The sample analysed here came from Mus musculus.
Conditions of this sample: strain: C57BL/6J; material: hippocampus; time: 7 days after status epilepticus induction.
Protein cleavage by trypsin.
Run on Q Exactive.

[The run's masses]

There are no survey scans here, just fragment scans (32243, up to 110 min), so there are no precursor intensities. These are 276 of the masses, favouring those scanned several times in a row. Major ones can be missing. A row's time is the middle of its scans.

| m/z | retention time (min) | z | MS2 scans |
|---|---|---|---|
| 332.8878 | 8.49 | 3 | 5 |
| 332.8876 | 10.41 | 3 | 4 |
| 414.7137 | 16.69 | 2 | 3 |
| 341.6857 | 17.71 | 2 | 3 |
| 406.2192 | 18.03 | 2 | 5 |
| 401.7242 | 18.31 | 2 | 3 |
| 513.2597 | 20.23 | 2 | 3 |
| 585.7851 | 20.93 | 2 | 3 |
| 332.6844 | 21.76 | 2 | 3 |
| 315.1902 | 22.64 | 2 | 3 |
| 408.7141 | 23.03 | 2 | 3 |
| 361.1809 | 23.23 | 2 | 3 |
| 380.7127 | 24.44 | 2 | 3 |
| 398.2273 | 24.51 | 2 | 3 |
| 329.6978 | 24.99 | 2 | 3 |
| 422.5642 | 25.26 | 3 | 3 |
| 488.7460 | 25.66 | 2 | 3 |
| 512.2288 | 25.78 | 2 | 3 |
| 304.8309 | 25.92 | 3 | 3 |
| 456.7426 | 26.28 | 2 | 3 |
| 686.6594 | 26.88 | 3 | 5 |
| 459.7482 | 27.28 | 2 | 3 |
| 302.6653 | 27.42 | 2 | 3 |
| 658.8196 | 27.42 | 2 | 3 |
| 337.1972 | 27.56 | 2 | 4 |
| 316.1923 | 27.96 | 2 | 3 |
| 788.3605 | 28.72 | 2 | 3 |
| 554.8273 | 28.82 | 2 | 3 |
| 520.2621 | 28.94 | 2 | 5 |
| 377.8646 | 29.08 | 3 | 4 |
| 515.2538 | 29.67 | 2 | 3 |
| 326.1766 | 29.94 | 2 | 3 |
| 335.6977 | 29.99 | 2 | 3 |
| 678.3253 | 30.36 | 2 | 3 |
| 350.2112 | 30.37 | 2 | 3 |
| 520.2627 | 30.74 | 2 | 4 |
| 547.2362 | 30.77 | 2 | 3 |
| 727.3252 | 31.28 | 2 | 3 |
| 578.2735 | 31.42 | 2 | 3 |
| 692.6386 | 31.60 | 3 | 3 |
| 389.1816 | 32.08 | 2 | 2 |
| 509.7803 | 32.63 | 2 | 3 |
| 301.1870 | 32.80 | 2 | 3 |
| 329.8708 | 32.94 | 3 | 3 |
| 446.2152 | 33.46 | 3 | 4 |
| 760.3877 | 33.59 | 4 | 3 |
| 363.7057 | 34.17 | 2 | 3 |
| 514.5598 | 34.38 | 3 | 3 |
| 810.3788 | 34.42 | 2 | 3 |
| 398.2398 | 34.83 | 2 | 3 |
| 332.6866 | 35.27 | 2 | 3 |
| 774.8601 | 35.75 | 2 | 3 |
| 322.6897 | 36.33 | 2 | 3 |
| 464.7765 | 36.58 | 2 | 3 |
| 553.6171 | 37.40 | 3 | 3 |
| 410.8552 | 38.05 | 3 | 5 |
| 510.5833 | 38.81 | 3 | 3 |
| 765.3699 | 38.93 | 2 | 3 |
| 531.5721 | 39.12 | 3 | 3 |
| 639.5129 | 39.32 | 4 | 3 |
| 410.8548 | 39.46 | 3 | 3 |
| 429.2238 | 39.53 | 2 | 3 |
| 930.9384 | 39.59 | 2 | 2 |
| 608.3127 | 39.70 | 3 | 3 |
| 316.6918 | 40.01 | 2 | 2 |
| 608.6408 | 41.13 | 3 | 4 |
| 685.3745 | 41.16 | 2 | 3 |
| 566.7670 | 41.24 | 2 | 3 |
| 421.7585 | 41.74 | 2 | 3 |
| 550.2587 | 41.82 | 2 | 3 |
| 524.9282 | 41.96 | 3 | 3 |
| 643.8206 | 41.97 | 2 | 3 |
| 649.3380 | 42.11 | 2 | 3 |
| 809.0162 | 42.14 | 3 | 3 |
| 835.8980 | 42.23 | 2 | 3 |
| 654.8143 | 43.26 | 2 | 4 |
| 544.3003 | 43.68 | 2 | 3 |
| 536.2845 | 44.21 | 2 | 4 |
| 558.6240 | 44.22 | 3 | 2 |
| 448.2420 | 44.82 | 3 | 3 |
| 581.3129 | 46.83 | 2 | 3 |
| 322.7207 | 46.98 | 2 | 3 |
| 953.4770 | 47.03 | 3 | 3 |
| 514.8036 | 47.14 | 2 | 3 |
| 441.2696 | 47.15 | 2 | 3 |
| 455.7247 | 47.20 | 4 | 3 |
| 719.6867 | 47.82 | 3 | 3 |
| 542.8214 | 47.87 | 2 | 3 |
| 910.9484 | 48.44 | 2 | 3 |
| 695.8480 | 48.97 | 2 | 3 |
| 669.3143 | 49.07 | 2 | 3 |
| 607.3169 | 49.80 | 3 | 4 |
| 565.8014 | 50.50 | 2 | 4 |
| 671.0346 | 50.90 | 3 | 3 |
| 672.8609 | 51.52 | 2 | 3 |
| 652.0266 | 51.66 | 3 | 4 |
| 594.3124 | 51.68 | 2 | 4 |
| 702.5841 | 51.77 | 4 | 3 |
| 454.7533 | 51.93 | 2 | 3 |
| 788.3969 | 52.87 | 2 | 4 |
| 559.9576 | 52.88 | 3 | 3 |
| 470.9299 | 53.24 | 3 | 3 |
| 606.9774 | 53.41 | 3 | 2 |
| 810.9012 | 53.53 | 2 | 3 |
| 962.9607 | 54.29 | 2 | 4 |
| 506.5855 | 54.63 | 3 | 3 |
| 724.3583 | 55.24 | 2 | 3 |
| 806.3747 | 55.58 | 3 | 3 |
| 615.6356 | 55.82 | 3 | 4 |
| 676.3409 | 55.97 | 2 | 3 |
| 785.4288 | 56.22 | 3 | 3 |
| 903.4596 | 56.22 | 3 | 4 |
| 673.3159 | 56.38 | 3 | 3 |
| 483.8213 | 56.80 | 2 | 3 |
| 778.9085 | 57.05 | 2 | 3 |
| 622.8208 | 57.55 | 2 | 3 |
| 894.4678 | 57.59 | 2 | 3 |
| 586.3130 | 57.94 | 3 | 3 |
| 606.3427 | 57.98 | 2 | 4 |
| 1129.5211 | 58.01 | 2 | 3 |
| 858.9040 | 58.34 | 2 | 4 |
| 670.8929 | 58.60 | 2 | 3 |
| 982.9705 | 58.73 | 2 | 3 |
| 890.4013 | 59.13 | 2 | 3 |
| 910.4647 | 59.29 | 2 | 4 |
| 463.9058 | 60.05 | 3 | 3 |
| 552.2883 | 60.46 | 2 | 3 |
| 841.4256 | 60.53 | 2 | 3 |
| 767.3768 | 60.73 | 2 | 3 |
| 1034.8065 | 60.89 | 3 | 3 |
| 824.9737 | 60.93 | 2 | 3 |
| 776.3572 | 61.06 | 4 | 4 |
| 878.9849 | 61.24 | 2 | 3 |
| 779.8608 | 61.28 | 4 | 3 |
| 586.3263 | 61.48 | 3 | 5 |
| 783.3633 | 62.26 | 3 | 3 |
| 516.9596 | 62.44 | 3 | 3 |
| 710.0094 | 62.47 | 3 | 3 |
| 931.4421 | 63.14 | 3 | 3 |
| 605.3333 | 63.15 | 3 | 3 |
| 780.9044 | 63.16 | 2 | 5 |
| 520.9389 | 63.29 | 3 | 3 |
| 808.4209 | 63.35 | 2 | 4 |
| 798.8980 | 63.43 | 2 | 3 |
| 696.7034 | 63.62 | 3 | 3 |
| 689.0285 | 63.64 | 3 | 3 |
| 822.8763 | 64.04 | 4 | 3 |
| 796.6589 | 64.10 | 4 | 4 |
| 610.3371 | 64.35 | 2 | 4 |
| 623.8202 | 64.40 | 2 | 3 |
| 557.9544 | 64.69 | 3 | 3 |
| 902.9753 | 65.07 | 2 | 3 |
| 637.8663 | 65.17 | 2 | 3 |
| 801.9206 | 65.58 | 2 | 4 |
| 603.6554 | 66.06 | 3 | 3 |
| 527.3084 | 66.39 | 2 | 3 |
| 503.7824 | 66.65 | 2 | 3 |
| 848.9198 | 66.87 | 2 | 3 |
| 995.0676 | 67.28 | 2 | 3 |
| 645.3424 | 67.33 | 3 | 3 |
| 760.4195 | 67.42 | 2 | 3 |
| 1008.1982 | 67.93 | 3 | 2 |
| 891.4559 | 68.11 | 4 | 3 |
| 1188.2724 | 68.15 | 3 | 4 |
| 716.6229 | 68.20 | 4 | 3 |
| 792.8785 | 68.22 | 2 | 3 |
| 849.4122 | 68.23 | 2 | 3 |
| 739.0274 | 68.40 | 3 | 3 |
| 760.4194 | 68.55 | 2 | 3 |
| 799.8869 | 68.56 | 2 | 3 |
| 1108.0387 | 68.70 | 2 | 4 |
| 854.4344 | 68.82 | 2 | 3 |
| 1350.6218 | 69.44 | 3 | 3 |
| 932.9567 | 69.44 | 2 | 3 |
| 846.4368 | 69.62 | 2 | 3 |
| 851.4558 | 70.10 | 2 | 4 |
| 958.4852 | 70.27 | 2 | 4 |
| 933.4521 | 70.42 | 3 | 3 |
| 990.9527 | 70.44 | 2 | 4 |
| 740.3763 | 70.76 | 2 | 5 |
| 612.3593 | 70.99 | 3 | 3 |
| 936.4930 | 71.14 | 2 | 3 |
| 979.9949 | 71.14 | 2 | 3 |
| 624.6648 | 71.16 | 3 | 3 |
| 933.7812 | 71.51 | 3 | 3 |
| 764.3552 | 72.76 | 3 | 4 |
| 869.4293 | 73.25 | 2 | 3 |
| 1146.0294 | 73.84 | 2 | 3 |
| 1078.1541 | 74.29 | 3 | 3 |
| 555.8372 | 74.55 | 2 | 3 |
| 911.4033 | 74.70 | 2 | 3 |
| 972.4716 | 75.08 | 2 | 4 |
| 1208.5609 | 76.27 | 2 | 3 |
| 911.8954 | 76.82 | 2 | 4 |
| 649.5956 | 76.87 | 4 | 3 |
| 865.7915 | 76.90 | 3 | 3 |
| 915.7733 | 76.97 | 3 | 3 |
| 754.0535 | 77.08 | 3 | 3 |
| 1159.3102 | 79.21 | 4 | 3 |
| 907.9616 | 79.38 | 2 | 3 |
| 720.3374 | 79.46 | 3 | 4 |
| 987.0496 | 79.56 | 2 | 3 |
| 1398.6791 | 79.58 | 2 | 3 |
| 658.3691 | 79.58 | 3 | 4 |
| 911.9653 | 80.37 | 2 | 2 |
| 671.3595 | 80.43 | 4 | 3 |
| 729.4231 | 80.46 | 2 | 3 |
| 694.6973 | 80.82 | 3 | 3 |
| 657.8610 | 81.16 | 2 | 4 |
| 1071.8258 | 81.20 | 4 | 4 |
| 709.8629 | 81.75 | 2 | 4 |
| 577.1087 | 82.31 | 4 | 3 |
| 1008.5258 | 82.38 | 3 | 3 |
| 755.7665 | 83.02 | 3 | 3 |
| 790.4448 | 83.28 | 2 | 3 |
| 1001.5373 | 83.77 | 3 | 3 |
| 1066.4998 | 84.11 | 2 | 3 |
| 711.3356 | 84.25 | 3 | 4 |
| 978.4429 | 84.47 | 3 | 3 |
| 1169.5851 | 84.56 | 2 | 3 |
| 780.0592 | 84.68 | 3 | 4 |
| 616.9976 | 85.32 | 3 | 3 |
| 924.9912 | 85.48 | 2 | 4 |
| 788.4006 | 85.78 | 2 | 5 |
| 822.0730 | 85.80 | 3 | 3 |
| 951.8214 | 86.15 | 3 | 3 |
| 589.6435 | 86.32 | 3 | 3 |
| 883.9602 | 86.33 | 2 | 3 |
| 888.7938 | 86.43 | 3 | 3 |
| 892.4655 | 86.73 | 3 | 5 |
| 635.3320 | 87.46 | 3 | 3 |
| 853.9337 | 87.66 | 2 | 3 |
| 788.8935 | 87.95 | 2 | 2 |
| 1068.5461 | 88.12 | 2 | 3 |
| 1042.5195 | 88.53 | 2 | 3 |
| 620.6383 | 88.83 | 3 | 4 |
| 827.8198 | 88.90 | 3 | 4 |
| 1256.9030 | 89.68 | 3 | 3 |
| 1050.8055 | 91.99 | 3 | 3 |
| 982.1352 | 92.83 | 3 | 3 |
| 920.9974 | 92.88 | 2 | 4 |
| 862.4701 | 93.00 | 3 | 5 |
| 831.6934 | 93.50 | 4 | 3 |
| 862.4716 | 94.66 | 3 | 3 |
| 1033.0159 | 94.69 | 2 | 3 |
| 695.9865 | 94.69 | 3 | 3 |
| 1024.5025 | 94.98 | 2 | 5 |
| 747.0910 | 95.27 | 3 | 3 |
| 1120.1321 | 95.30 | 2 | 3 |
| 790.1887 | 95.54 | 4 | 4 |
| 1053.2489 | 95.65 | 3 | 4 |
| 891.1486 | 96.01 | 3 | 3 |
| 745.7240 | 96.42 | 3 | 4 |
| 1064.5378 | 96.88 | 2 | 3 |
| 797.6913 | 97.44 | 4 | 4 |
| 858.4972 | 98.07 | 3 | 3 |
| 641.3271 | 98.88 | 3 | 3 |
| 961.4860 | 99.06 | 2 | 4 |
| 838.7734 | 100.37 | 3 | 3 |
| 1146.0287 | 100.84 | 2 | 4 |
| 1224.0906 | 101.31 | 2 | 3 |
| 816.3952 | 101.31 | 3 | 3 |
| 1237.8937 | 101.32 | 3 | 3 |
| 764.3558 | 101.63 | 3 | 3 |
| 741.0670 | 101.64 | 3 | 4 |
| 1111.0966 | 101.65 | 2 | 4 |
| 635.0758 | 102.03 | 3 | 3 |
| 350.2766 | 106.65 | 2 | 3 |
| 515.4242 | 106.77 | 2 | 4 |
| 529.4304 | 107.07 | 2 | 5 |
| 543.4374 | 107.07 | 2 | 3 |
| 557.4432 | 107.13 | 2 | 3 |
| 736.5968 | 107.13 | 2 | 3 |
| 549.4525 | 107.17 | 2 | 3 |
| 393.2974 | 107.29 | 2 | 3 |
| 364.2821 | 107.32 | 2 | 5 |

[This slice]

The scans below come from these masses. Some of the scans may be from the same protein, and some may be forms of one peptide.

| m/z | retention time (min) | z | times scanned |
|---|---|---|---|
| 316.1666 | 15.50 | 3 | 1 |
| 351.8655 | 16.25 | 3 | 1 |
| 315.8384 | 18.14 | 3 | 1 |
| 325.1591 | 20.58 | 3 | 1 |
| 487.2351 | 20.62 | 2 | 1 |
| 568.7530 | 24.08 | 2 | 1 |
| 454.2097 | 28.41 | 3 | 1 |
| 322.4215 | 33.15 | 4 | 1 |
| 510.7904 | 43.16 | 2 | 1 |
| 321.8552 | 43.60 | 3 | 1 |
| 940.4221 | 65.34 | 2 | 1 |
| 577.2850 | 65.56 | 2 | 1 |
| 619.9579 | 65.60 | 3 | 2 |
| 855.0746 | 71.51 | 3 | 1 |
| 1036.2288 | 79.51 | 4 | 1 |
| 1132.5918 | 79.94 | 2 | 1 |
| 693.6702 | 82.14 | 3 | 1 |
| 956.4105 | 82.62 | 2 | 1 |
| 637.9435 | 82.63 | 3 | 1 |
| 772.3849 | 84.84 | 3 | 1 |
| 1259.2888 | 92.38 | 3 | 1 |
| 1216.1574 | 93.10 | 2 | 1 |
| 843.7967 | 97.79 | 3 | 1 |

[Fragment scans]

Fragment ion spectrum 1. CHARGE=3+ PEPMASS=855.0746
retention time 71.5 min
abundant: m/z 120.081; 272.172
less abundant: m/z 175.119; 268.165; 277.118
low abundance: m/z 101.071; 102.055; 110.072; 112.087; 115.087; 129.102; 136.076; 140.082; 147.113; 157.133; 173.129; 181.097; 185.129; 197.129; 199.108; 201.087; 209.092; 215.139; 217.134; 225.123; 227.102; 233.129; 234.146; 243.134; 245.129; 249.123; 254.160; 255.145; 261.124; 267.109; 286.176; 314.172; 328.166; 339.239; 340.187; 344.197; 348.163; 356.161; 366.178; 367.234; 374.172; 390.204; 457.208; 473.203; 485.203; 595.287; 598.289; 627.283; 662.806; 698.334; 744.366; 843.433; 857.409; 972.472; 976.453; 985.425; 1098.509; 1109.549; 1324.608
Hits: {"EPFELEAFYTNLHEVPYPDPR": "90%"}
Protein: Heat shock 70 kDa protein 4L (Hspa4l, P48722)
Peak assignments:
102.055	a1+
110.072	imm H
112.087	imm R-NH3
120.081	imm F
136.076	imm Y
175.119	y1+
197.129	internal-VP
199.108	a2+
201.087	internal-EA
209.092	b2-H2O+
215.139	internal-EL-CO
217.134	internal-PF-CO
225.123	internal-EL-H2O
227.102	b2+
233.129	internal-PY-CO
243.134	internal-EL
245.129	internal-PF
249.123	internal-FE-CO
254.160	y2-H2O+
255.145	y2-NH3+
261.124	internal-PY
267.109	internal-HE
272.172	y2+
277.118	internal-FE
314.172	internal-LEA
348.163	internal-HEV-H2O
356.161	b3-H2O+
366.178	internal-HEV
374.172	b3+
390.204	internal-FEL
473.203	internal-PYPD
485.203	b4-H2O+
598.289	b5-H2O+
744.366	y6+
843.433	y7+
972.472	y8+
1109.549	y9+

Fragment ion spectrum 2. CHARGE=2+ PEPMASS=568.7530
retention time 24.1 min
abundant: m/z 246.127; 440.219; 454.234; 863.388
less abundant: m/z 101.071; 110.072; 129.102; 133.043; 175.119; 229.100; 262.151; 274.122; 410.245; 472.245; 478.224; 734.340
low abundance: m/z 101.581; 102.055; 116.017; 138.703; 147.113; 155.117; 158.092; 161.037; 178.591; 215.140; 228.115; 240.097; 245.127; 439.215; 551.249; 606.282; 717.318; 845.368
Hits: {"C(+57.02)LEQQSESR": "99%"}
Protein: SLIT-ROBO Rho GTPase-activating protein 3 (Srgap3, Q812A2)
Peak assignments:
101.071	imm Q
102.055	imm E
133.043	a1+
158.092	y1-NH3+
175.119	y1+
245.127	y2-NH3+
246.127	a2+
262.151	y2+
274.122	b2+
478.224	y4+
606.282	y5+
717.318	y6-NH3+
734.340	y6+
845.368	y7-H2O+
863.388	y7+

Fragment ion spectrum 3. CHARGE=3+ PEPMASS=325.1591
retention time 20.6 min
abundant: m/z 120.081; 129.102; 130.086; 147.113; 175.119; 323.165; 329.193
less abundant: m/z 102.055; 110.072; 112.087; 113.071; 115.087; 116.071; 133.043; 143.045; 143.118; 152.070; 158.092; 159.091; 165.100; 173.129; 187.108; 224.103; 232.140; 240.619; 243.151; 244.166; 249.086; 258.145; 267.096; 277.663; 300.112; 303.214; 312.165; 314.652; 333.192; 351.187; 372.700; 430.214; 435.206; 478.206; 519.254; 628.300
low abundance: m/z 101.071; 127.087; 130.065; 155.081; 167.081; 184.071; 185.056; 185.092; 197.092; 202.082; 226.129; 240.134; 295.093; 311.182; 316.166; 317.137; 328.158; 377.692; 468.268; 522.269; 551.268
Hits: {"NDVC(+57.02)RPGR": "99%"}
Protein: Sodium/potassium-transporting ATPase subunit beta-2 (Atp1b2, P14231)
Peak assignments:
112.087	imm R-NH3
133.043	imm C(cam)
158.092	y1-NH3+
165.100	y3++
175.119	y1+
202.082	a2+
232.140	y2+
243.151	y4++
311.182	y3-H2O+
312.165	y3-NH3+
314.652	y5-NH3++
323.165	y5++
329.193	y3+
372.700	y6++
430.214	y7++
468.268	y4-NH3+
628.300	y5-NH3+

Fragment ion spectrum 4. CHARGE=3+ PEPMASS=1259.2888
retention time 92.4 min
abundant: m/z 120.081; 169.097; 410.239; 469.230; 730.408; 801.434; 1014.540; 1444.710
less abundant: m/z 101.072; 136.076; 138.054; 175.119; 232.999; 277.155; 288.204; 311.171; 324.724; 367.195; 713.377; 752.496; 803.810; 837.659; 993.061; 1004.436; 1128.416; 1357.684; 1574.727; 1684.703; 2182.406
Hits: {"ADTPIEEFTPTPAFPALQYLESVDEGGVAWQAGLR": "60%", "another sequence or form": "40%"}
Protein: SH3 and multiple ankyrin repeat domains protein 2 (Shank2, Q80Z38), if the peptide is right
Peak assignments:
101.072	imm Q
120.081	imm F
136.076	imm Y
169.097	internal-PA
175.119	y1+
277.155	internal-YL
288.204	y2+
367.195	internal-PTPA
410.239	internal-PALQ
469.230	internal-PIEE
713.377	y6-NH3+
730.408	y6+
801.434	y7+
1014.540	y10+
1357.684	y13+
1444.710	y14+

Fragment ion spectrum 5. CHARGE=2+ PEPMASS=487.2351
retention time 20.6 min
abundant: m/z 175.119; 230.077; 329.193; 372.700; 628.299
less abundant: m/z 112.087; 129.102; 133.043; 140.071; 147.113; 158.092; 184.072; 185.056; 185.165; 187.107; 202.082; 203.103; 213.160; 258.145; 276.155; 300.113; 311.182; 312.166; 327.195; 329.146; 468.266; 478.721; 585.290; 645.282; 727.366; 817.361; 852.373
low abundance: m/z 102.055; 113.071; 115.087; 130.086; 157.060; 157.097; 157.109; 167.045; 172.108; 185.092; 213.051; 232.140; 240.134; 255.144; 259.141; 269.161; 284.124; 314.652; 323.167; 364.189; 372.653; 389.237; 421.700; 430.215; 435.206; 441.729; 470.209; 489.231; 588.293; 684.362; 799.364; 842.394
The same neutral mass as scan 3, in a different charge state and at about the same time. Recurring here: that scan's y1+, y2+, y3+, y5++, y6++ and y7++.
Hits: {"NDVC(+57.02)RPGR": "99%"}
Protein: Sodium/potassium-transporting ATPase subunit beta-2 (Atp1b2, P14231)
Peak assignments:
112.087	imm R-NH3
133.043	imm C(cam)
157.109	y1-H2O+
158.092	y1-NH3+
175.119	y1+
202.082	a2+
213.051	b2-NH3+
230.077	b2+
232.140	y2+
311.182	y3-H2O+
312.166	y3-NH3+
314.652	y5-NH3++
323.167	y5++
329.146	b3+
329.193	y3+
364.189	y6-NH3++
372.700	y6++
421.700	y7-NH3++
430.215	y7++
468.266	y4-NH3+
478.721	prec-NH3++
628.299	y5-NH3+
645.282	b5+
727.366	y6-NH3+
799.364	b7+
842.394	y7-NH3+

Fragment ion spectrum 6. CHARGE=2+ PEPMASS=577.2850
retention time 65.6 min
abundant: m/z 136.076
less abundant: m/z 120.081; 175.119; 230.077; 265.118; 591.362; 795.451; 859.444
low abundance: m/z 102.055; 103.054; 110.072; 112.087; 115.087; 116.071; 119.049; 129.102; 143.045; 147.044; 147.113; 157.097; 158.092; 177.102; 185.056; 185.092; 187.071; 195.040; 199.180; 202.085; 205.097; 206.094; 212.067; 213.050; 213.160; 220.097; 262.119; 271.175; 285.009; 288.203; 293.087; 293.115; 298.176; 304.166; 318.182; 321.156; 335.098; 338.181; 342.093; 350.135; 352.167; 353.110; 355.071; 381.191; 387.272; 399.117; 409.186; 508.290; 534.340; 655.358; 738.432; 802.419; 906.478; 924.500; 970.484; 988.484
Hits: {"DNEGFGFVLR": "99%"}
Protein: SH3 and multiple ankyrin repeat domains protein 2 (Shank2, Q80Z38)
Peak assignments:
102.055	imm E
112.087	imm R-NH3
120.081	imm F
158.092	y1-NH3+
175.119	y1+
202.085	a2+
212.067	b2-H2O+
213.050	b2-NH3+
230.077	b2+
262.119	internal-GFG
271.175	y2-NH3+
288.203	y2+
304.166	internal-GFV
342.093	b3-NH3+
352.167	internal-FGF
387.272	y3+
399.117	b4-NH3+
409.186	internal-GFGF
534.340	y4+
591.362	y5+
738.432	y6+
795.451	y7+
906.478	y8-H2O+
924.500	y8+

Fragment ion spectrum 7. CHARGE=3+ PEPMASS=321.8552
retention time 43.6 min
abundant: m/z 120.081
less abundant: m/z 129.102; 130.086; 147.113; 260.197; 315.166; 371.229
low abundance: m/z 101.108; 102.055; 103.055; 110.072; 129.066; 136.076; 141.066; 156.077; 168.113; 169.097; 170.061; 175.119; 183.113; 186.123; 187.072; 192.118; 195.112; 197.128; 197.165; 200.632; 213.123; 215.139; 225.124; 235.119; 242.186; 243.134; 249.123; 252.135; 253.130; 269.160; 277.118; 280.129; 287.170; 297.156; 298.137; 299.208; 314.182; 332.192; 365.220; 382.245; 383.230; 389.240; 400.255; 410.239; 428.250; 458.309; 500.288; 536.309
Hits: {"KGEIFELK": "99%"}
Protein: AP-2 complex subunit beta (Ap2b1, Q9DBG3) (or a close relative)
Peak assignments:
101.108	a1+
102.055	imm E
120.081	imm F
129.102	y1-H2O+
130.086	y1-NH3+
147.113	y1+
168.113	b2-H2O+
169.097	b2-NH3+
186.123	b2+
187.072	internal-GE
215.139	internal-EI-CO
225.124	internal-EI-H2O
242.186	y2-H2O+
243.134	internal-EI
249.123	internal-FE-CO
260.197	y2+
277.118	internal-FE
287.170	a3+
297.156	b3-H2O+
298.137	b3-NH3+
315.166	b3+
371.229	y3-H2O+
389.240	y3+
400.255	a4+
410.239	b4-H2O+
428.250	b4+
536.309	y4+

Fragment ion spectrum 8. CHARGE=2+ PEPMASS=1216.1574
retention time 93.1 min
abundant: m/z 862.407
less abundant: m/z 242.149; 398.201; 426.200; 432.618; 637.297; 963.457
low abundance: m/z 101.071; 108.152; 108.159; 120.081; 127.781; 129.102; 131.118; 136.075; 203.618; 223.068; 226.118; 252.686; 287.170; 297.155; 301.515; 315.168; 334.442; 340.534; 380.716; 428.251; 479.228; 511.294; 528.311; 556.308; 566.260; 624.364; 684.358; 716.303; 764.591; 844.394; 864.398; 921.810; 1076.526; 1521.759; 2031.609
Hits: {"IQGSGILQLFANLLTPQASC(+57.02)TAK": "90%"}
Protein: Rap1 GTPase-GDP dissociation stimulator 1 (Rap1gds1, E9Q912)
Peak assignments:
101.071	imm Q
120.081	imm F
129.102	y1-H2O+
226.118	internal-PQ
242.149	b2+
297.155	internal-PQA
315.168	internal-GSGI
398.201	internal-TPQA
426.200	b5-NH3+
479.228	y4+
528.311	a6+
556.308	b6+
566.260	y5+
637.297	y6+
844.394	y8-H2O+
862.407	y8+
963.457	y9+
1521.759	y14+

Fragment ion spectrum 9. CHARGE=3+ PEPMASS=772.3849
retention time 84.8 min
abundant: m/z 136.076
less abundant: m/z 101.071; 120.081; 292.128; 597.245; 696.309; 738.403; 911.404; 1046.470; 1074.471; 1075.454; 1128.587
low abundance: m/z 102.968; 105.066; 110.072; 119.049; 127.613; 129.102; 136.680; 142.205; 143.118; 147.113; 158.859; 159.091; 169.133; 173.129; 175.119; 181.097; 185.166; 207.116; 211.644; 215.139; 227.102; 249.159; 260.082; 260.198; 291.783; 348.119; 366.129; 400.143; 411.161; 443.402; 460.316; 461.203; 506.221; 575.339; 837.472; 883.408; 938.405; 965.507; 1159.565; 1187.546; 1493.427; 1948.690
Hits: {"C(+39.99)RAPEVSQYIYQVYDSILK": "70%", "another sequence or form": "30%"}
Protein: AP-2 complex subunit beta (Ap2b1, Q9DBG3), if the peptide is right
Peak assignments:
101.071	imm Q
129.102	y1-H2O+
136.076	imm Y
147.113	y1+
227.102	internal-PE
260.198	y2+
292.128	internal-QY
348.119	internal-YDS-H2O
366.129	internal-YDS
460.316	y4+
506.221	internal-QVYD
575.339	y5+
597.245	b5+
696.309	b6+
738.403	y6+
837.472	y7+
883.408	a8+
911.404	b8+
1046.470	a9+
1074.471	b9+
1128.587	y9+
1187.546	b10+

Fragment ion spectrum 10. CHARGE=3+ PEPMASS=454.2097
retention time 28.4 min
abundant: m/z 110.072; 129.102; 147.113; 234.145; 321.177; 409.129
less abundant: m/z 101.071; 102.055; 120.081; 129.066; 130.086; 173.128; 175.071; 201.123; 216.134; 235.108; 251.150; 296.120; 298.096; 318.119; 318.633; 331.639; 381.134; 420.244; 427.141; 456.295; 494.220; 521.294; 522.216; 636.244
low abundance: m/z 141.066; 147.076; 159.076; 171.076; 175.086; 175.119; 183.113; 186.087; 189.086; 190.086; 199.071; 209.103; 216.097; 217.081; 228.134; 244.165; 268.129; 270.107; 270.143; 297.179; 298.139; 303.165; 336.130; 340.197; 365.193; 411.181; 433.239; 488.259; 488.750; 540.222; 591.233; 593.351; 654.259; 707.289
Hits: {"EC(+57.02)HLNADTVSSK": "99%"}
Protein: AP-2 complex subunit beta (Ap2b1, Q9DBG3)
Peak assignments:
102.055	a1+
110.072	imm H
129.102	y1-H2O+
130.086	y1-NH3+
147.076	internal-SS-CO
147.113	y1+
173.128	internal-TV-CO
175.071	internal-SS
183.113	internal-TV-H2O
186.087	internal-NA
189.086	internal-DT-CO
199.071	internal-DT-H2O
201.123	internal-TV
216.134	y2-H2O+
217.081	internal-DT
228.134	internal-LN
234.145	y2+
251.150	internal-HL
298.096	internal-C(+57.02)H
303.165	y3-H2O+
318.633	b5-H2O++
321.177	y3+
365.193	internal-HLN
409.129	b3-H2O+
411.181	internal-C(+57.02)HL
420.244	y4+
427.141	b3+
521.294	y5+
522.216	b4-H2O+
540.222	b4+
654.259	b5+
707.289	b6-H2O+

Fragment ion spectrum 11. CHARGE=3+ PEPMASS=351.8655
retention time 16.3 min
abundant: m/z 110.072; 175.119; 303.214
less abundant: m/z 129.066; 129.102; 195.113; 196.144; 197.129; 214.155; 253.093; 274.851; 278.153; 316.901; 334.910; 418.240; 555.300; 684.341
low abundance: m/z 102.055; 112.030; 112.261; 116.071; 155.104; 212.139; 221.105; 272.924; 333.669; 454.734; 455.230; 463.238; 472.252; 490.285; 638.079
Hits: {"KQIEHDKR": "99%"}
Protein: Rap1 GTPase-GDP dissociation stimulator 1 (Rap1gds1, E9Q912)
Peak assignments:
102.055	imm E
110.072	imm H
175.119	y1+
253.093	internal-HD
278.153	y4++
303.214	y2+
333.669	y5-H2O++
418.240	y3+
454.734	y7-NH3++
555.300	y4+
684.341	y5+

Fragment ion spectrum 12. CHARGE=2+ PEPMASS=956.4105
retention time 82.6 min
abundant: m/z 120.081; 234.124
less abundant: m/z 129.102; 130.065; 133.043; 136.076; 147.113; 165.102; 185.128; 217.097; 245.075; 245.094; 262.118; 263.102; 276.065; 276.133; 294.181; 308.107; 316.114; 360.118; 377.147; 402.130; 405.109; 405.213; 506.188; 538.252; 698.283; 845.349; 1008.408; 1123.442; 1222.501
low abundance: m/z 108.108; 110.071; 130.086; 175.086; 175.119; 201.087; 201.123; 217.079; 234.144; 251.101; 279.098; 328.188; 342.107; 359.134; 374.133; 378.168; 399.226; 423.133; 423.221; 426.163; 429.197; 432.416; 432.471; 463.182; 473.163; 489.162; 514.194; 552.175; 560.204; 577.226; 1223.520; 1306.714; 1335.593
Hits: {"NFDEALVDYFC(+57.02)DEFK": "99%"}
Protein: Heat shock 70 kDa protein 4L (Hspa4l, P48722)
Peak assignments:
120.081	imm F
129.102	y1-H2O+
130.086	y1-NH3+
133.043	imm C(cam)
136.076	imm Y
147.113	y1+
185.128	internal-AL
201.087	internal-EA
234.124	a2+
245.075	internal-DE
245.094	b2-NH3+
251.101	internal-DY-CO
262.118	b2+
263.102	internal-FD
276.065	internal-C(+57.02)D
279.098	internal-DY
294.181	y2+
308.107	internal-FC(+57.02)
316.114	internal-DEA
328.188	internal-LVD
359.134	b3-H2O+
360.118	b3-NH3+
377.147	b3+
378.168	internal-VDY
399.226	internal-ALVD
405.109	internal-C(+57.02)DE
405.213	y3-H2O+
423.133	internal-FC(+57.02)D
423.221	y3+
426.163	internal-DYF
429.197	internal-DEAL
463.182	internal-FDEA
489.162	b4-NH3+
506.188	b4+
538.252	y4+
552.175	internal-FC(+57.02)DE
560.204	b5-NH3+
577.226	b5+
698.283	y5+
845.349	y6+
1008.408	y7+
1123.442	y8+
1222.501	y9+
1335.593	y10+

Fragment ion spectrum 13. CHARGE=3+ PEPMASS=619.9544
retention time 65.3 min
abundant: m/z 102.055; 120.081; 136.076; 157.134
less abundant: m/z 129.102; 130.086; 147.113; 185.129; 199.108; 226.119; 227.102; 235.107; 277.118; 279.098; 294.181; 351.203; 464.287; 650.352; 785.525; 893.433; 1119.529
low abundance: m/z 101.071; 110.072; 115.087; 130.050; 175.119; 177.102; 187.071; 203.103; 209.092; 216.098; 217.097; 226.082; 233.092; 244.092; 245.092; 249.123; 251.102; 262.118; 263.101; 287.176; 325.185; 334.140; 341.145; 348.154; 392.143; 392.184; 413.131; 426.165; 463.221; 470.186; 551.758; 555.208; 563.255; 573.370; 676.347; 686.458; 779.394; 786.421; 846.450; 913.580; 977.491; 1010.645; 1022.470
Hits: {"ALYDFEPENEGELGFK": "99%"}
Protein: Endophilin-A1 (Sh3gl2, Q62420)
Peak assignments:
102.055	imm E
120.081	imm F
129.102	y1-H2O+
130.086	y1-NH3+
136.076	imm Y
147.113	y1+
157.134	a2+
185.129	b2+
187.071	internal-EG
199.108	internal-EP-CO
209.092	internal-EP-H2O
216.098	internal-EN-CO
226.082	internal-EN-H2O
227.102	internal-EP
235.107	internal-DF-CO
244.092	internal-EN
249.123	internal-FE-CO
251.102	internal-YD-CO
263.101	internal-DF
277.118	internal-FE
279.098	internal-YD
294.181	y2+
341.145	internal-PEN
351.203	y3+
392.143	internal-DFE
392.184	internal-LYD
426.165	internal-YDF
463.221	b4+
464.287	y4+
470.186	internal-EPEN
551.758	y10-NH3++
555.208	internal-YDFE
650.352	y6+
779.394	y7+
893.433	y8+
1022.470	y9+
1119.529	y10+

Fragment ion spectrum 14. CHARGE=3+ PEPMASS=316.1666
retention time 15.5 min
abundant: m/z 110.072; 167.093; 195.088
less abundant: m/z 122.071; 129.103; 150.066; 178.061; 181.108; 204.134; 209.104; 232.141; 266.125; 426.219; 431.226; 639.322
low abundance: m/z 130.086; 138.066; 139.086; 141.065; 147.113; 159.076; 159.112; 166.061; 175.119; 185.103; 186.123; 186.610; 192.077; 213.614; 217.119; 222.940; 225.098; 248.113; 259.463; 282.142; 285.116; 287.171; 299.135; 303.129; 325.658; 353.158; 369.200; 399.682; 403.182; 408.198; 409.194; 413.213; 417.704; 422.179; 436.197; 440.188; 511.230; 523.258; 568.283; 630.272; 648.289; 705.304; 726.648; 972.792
Hits: {"KLQEDADK": "70%", "another sequence or form": "30%"}
Protein: Guanine nucleotide-binding protein G(t) subunit alpha-2 (Gnat2, P50149), if the peptide is right
Peak assignments:
129.103	y1-H2O+
130.086	y1-NH3+
147.113	y1+
167.093	y3++
353.158	y6++
705.304	y6+

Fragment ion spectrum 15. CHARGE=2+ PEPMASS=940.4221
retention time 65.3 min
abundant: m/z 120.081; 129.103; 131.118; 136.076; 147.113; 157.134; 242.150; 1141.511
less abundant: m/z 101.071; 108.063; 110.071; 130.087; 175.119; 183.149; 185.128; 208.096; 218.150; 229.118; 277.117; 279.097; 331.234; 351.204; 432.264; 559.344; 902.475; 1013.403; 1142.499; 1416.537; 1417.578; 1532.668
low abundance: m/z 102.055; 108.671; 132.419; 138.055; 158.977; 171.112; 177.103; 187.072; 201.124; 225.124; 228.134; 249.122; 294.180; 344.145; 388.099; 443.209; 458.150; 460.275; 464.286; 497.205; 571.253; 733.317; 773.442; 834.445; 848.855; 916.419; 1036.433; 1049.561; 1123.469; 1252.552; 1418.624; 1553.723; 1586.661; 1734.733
Hits: {"ALYDFEPENEGELGFK + a sodium ion in place of a proton (+21.982 Da) (site open)": "40%", "another sequence or form": "60%"}
Protein: Endophilin-A1 (Sh3gl2, Q62420), if the peptide is right
Peak assignments:
102.055	imm E
120.081	imm F
129.103	y1-H2O+
130.087	y1-NH3+
136.076	imm Y
147.113	y1+
157.134	a2+
171.112	internal-LG
185.128	b2+
187.072	internal-EG
249.122	internal-FE-CO
277.117	internal-FE
279.097	internal-YD
294.180	y2+
351.204	y3+
464.286	y4+
571.253	y10++
1141.511	y10+
1252.552	y11-H2O+
1416.537	b12+
1532.668	y13+
1586.661	b14+

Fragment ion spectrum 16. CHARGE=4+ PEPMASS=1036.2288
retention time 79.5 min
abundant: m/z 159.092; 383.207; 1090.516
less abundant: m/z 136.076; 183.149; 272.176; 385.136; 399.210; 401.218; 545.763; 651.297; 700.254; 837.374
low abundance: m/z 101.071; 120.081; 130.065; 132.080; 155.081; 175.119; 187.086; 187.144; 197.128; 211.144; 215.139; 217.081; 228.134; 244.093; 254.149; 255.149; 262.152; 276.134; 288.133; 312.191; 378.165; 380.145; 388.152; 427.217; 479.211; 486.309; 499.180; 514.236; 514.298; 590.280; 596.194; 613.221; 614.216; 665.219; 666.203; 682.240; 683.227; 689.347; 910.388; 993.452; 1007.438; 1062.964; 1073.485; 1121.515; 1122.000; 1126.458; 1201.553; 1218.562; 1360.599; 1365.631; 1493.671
Hits: {"LTWIPGDDNNSPITDYVVQFEEDQFQPGVWHDHSR": "90%"}
Protein: Neurofascin (Nfasc, Q810U3)
Peak assignments:
101.071	imm Q
120.081	imm F
136.076	imm Y
155.081	internal-PG
159.092	imm W
175.119	y1+
183.149	internal-IP-CO
187.144	a2+
197.128	b2-H2O+
211.144	internal-IP
215.139	b2+
217.081	internal-TD
228.134	internal-VQ
244.093	internal-DQ
254.149	internal-PGV
262.152	y2+
276.134	internal-QF
288.133	internal-TW
312.191	internal-PIT
378.165	internal-DYV
380.145	internal-TDY
383.207	b3-H2O+
385.136	internal-PGDD
399.210	y3+
401.218	b3+
427.217	internal-PITD
479.211	internal-TDYV
486.309	a4+
499.180	internal-PGDDN
514.236	y4+
514.298	b4+
545.763	y9++
590.280	internal-PITDY
613.221	internal-PGDDNN
651.297	y5+
689.347	internal-PITDYV
837.374	y6+
1007.438	y16++
1062.964	y17-NH3++
1073.485	y9-NH3+
1090.516	y9+
1201.553	y10-NH3+
1218.562	y10+
1365.631	y11+

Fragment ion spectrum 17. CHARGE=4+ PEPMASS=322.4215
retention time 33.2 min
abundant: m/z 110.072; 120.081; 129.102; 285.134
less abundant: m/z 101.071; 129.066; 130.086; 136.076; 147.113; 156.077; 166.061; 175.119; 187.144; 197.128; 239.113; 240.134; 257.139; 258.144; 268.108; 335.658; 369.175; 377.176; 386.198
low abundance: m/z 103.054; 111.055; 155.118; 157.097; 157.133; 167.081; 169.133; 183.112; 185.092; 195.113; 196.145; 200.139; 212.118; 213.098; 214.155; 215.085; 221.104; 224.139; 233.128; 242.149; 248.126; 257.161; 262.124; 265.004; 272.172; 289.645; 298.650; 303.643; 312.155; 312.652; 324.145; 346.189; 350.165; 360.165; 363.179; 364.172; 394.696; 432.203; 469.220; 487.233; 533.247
Hits: {"FHFTHTIQQK": "98%"}
Protein: Neurofascin (Nfasc, Q810U3)
Peak assignments:
101.071	imm Q
110.072	imm H
120.081	imm F
129.102	y1-H2O+
130.086	y1-NH3+
147.113	y1+
214.155	internal-IQ-CO
221.104	internal-TH-H2O
239.113	internal-TH
242.149	internal-IQ
257.139	a2+
257.161	y2-H2O+
258.144	y2-NH3+
285.134	b2+
335.658	b5++
377.176	b6-H2O++
432.203	b3+
487.233	internal-FTHT
533.247	b4+

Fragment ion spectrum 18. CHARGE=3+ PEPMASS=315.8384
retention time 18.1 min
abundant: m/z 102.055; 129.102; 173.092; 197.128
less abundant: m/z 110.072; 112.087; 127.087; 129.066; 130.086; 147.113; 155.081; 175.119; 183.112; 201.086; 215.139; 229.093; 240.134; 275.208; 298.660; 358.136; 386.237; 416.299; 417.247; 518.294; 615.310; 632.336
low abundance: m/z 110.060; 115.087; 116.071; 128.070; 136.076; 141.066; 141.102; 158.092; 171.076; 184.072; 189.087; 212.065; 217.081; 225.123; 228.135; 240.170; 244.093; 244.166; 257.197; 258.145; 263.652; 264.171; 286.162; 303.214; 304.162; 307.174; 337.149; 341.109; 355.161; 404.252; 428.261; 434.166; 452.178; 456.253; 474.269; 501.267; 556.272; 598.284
Hits: {"AELNNEKK": "99%"}
Protein: AP-2 complex subunit beta (Ap2b1, Q9DBG3)
Peak assignments:
102.055	imm E
129.102	y1-H2O+
130.086	y1-NH3+
147.113	y1+
173.092	a2+
201.086	b2+
257.197	y2-H2O+
275.208	y2+
358.136	internal-NNE
386.237	y3-H2O+
404.252	y3+
501.267	y4-NH3+
518.294	y4+
615.310	y5-NH3+
632.336	y5+

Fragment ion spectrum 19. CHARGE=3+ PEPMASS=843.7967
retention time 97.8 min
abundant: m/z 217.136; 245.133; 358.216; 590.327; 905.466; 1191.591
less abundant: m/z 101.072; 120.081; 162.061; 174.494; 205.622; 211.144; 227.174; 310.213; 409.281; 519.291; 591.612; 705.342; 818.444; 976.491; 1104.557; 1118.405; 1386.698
Hits: {"MIILPLVVC(+57.02)SLVSGAASLDASSLGR": "90%"}
Protein: Neutral amino acid transporter A (Slc1a4, O35874)
Peak assignments:
211.144	internal-LP
217.136	a2+
227.174	internal-II
245.133	b2+
310.213	internal-PLV
358.216	b3+
409.281	internal-PLVV
519.291	y5+
590.327	y6+
705.342	y7+
818.444	y8+
905.466	y9+
976.491	y10+
1104.557	y12+
1191.591	y13+
1386.698	y15-NH3+

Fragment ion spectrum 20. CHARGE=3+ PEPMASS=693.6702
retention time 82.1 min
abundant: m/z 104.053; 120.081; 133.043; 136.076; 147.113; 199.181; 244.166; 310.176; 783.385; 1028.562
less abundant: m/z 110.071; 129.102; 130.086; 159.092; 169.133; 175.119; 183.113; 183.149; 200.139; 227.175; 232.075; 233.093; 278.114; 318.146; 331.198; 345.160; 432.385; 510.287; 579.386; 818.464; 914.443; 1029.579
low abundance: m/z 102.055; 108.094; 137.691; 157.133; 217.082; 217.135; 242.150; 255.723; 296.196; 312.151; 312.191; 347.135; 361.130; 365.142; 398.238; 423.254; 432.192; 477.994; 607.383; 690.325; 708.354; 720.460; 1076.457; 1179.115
Hits: {"YNSMVLIC(+57.02)ALMGSESLYK": "90%"}
Protein: Rap1 GTPase-GDP dissociation stimulator 1 (Rap1gds1, E9Q912)
Peak assignments:
102.055	imm E
104.053	imm M
129.102	y1-H2O+
130.086	y1-NH3+
133.043	imm C(cam)
136.076	imm Y
147.113	y1+
278.114	b2+
310.176	y2+
318.146	internal-SMV
345.160	internal-IC(+57.02)A
347.135	b3-H2O+
365.142	b3+
423.254	y3+
432.192	internal-NSMV
510.287	y4+
690.325	b6-H2O+
708.354	y6-H2O+
783.385	y7+
914.443	y8+

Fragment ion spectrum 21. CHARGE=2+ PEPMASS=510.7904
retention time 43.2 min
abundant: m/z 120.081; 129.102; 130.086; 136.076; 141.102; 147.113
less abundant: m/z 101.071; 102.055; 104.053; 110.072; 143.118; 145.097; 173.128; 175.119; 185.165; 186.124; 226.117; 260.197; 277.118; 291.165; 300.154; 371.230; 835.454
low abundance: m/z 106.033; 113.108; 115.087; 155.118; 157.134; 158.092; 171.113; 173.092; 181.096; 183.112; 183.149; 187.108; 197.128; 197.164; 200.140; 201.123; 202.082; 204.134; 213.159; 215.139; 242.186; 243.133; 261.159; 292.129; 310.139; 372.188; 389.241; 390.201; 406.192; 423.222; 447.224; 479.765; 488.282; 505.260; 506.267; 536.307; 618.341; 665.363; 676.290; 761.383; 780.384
Relative to scan 7, the neutral mass is about 57.02 Da heavier. Shared peaks include scan 7's y1+, y2+, y3+ and y4+. Moved by the same mass: that scan's b3+ to 372.188.
Hits: {"(+57.02)-KGEIFELK": "70%", "another sequence or form": "30%"}
Protein: AP-2 complex subunit beta (Ap2b1, Q9DBG3) (or a close relative), if the peptide is right
Peak assignments:
102.055	imm E
120.081	imm F
129.102	y1-H2O+
130.086	y1-NH3+
147.113	y1+
186.124	b1+
226.117	b2-NH3+
242.186	y2-H2O+
260.197	y2+
300.154	internal-GEI
371.230	y3-H2O+
372.188	b3+
389.241	y3+
390.201	internal-EIF
447.224	internal-GEIF
536.307	y4+
761.383	b6+
835.454	y7+

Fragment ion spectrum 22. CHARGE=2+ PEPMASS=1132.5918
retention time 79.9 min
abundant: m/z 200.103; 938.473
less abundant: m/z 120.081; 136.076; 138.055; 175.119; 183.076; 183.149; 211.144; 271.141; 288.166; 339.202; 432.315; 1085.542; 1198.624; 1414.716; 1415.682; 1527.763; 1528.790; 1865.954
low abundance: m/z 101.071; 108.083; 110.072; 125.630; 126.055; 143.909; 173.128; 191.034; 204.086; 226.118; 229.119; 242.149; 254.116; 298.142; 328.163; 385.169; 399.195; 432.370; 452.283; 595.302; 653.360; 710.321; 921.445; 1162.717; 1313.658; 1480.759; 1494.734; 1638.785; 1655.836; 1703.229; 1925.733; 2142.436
Hits: {"AQAQPIQLTDLFPGMTYTLR": "99%"}
Protein: Neurofascin (Nfasc, Q810U3)
Peak assignments:
101.071	imm Q
120.081	imm F
136.076	imm Y
175.119	y1+
183.076	b2-NH3+
183.149	internal-PI-CO
200.103	b2+
211.144	internal-PI
226.118	internal-QP
229.119	internal-DL
242.149	internal-IQ
254.116	b3-NH3+
271.141	b3+
328.163	internal-QAQ
339.202	internal-QPI
399.195	b4+
452.283	internal-PIQL
653.360	y5+
921.445	y8-NH3+
938.473	y8+
1085.542	y9+
1198.624	y10+
1313.658	y11+
1414.716	y12+
1480.759	b14+
1527.763	y13+
1655.836	y14+
1865.954	y16+

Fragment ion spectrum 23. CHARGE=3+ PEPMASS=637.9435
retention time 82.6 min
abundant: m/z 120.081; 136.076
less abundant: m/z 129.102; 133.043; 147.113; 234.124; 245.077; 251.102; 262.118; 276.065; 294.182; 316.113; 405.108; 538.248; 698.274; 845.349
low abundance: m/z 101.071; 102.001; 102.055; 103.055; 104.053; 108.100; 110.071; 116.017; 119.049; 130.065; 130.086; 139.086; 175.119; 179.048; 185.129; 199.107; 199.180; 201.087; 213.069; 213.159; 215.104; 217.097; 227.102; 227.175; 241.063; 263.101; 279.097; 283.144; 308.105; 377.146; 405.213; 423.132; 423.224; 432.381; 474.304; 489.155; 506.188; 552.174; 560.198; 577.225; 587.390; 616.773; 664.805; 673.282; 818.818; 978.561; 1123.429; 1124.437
Same neutral mass as scan 12, in a different charge state and at about the same time. Shared peaks include scan 12's b3+, b4+, b5+, y1+, y2+, y3+, y4+ and y6+.
Hits: {"NFDEALVDYFC(+57.02)DEFK": "99%"}
Protein: Heat shock 70 kDa protein 4L (Hspa4l, P48722)
Peak assignments:
102.055	imm E
120.081	imm F
129.102	y1-H2O+
130.086	y1-NH3+
133.043	imm C(cam)
136.076	imm Y
147.113	y1+
185.129	internal-AL
201.087	internal-EA
213.159	internal-LV
215.104	internal-VD
234.124	a2+
245.077	internal-DE
251.102	internal-DY-CO
262.118	b2+
263.101	internal-FD
276.065	internal-C(+57.02)D
279.097	internal-DY
294.182	y2+
308.105	internal-FC(+57.02)
316.113	internal-DEA
377.146	b3+
405.108	internal-C(+57.02)DE
405.213	y3-H2O+
423.132	internal-FC(+57.02)D
423.224	y3+
506.188	b4+
538.248	y4+
552.174	internal-FC(+57.02)DE
560.198	b5-NH3+
577.225	b5+
673.282	b6-NH3+
845.349	y6+

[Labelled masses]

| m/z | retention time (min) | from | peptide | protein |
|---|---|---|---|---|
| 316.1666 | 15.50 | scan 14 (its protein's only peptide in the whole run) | KLQEDADK (uncertain) | Gnat2, if the peptide is right (rests on one peptide) |
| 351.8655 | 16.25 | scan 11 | KQIEHDKR | Rap1gds1 |
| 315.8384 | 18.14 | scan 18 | AELNNEKK | Ap2b1 |
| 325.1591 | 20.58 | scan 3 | NDVC(+57.02)RPGR | Atp1b2 |
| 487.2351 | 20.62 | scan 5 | NDVC(+57.02)RPGR | Atp1b2 |
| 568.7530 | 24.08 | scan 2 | C(+57.02)LEQQSESR | Srgap3 |
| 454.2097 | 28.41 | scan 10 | EC(+57.02)HLNADTVSSK | Ap2b1 |
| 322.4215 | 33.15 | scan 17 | FHFTHTIQQK | Nfasc |
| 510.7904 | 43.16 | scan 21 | (+57.02)-KGEIFELK (uncertain) | Ap2b1 (or a close relative), if the peptide is right |
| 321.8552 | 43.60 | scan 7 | KGEIFELK | Ap2b1 (or a close relative) |
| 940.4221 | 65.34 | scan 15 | ALYDFEPENEGELGFK with a sodium ion in place of a proton (+21.982 Da); the site is not settled (only a guess) | Sh3gl2, if the peptide is right |
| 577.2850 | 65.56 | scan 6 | DNEGFGFVLR | Shank2 |
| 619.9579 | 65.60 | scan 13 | ALYDFEPENEGELGFK | Sh3gl2 |
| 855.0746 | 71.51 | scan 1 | EPFELEAFYTNLHEVPYPDPR | Hspa4l |
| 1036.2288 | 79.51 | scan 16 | LTWIPGDDNNSPITDYVVQFEEDQFQPGVWHDHSR | Nfasc |
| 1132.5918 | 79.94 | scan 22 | AQAQPIQLTDLFPGMTYTLR | Nfasc |
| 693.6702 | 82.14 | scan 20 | YNSMVLIC(+57.02)ALMGSESLYK | Rap1gds1 |
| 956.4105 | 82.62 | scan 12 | NFDEALVDYFC(+57.02)DEFK | Hspa4l |
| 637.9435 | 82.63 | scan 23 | NFDEALVDYFC(+57.02)DEFK | Hspa4l |
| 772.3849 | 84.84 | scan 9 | C(+39.99)RAPEVSQYIYQVYDSILK (uncertain) | Ap2b1, if the peptide is right |
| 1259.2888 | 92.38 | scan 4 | ADTPIEEFTPTPAFPALQYLESVDEGGVAWQAGLR (uncertain) | Shank2, if the peptide is right |
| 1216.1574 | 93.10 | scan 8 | IQGSGILQLFANLLTPQASC(+57.02)TAK | Rap1gds1 |
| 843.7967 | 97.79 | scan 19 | MIILPLVVC(+57.02)SLVSGAASLDASSLGR | Slc1a4 |

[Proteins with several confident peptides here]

- Scans 1, 12 and 23: 2 peptides of Heat shock 70 kDa protein 4L (Hspa4l, P48722). These scans cover residues 235-249 and 438-458 of its 838 residues.
- Scans 7, 10 and 18: 3 peptides of AP-2 complex subunit beta (Ap2b1, Q9DBG3). These scans cover residues 12-27 and 856-867 of its 937 residues. 1 of the peptides could also come from a close relative. Scans 9 and 21 may belong here too.
- Scans 8, 11 and 20: 3 peptides of Rap1 GTPase-GDP dissociation stimulator 1 (Rap1gds1, E9Q912). These scans cover residues 45-67, 234-241 and 553-570 of its 607 residues.
- Scans 16, 17 and 22: 3 peptides of Neurofascin (Nfasc, Q810U3). These scans cover residues 217-226, 646-680 and 1057-1076 of its 1240 residues.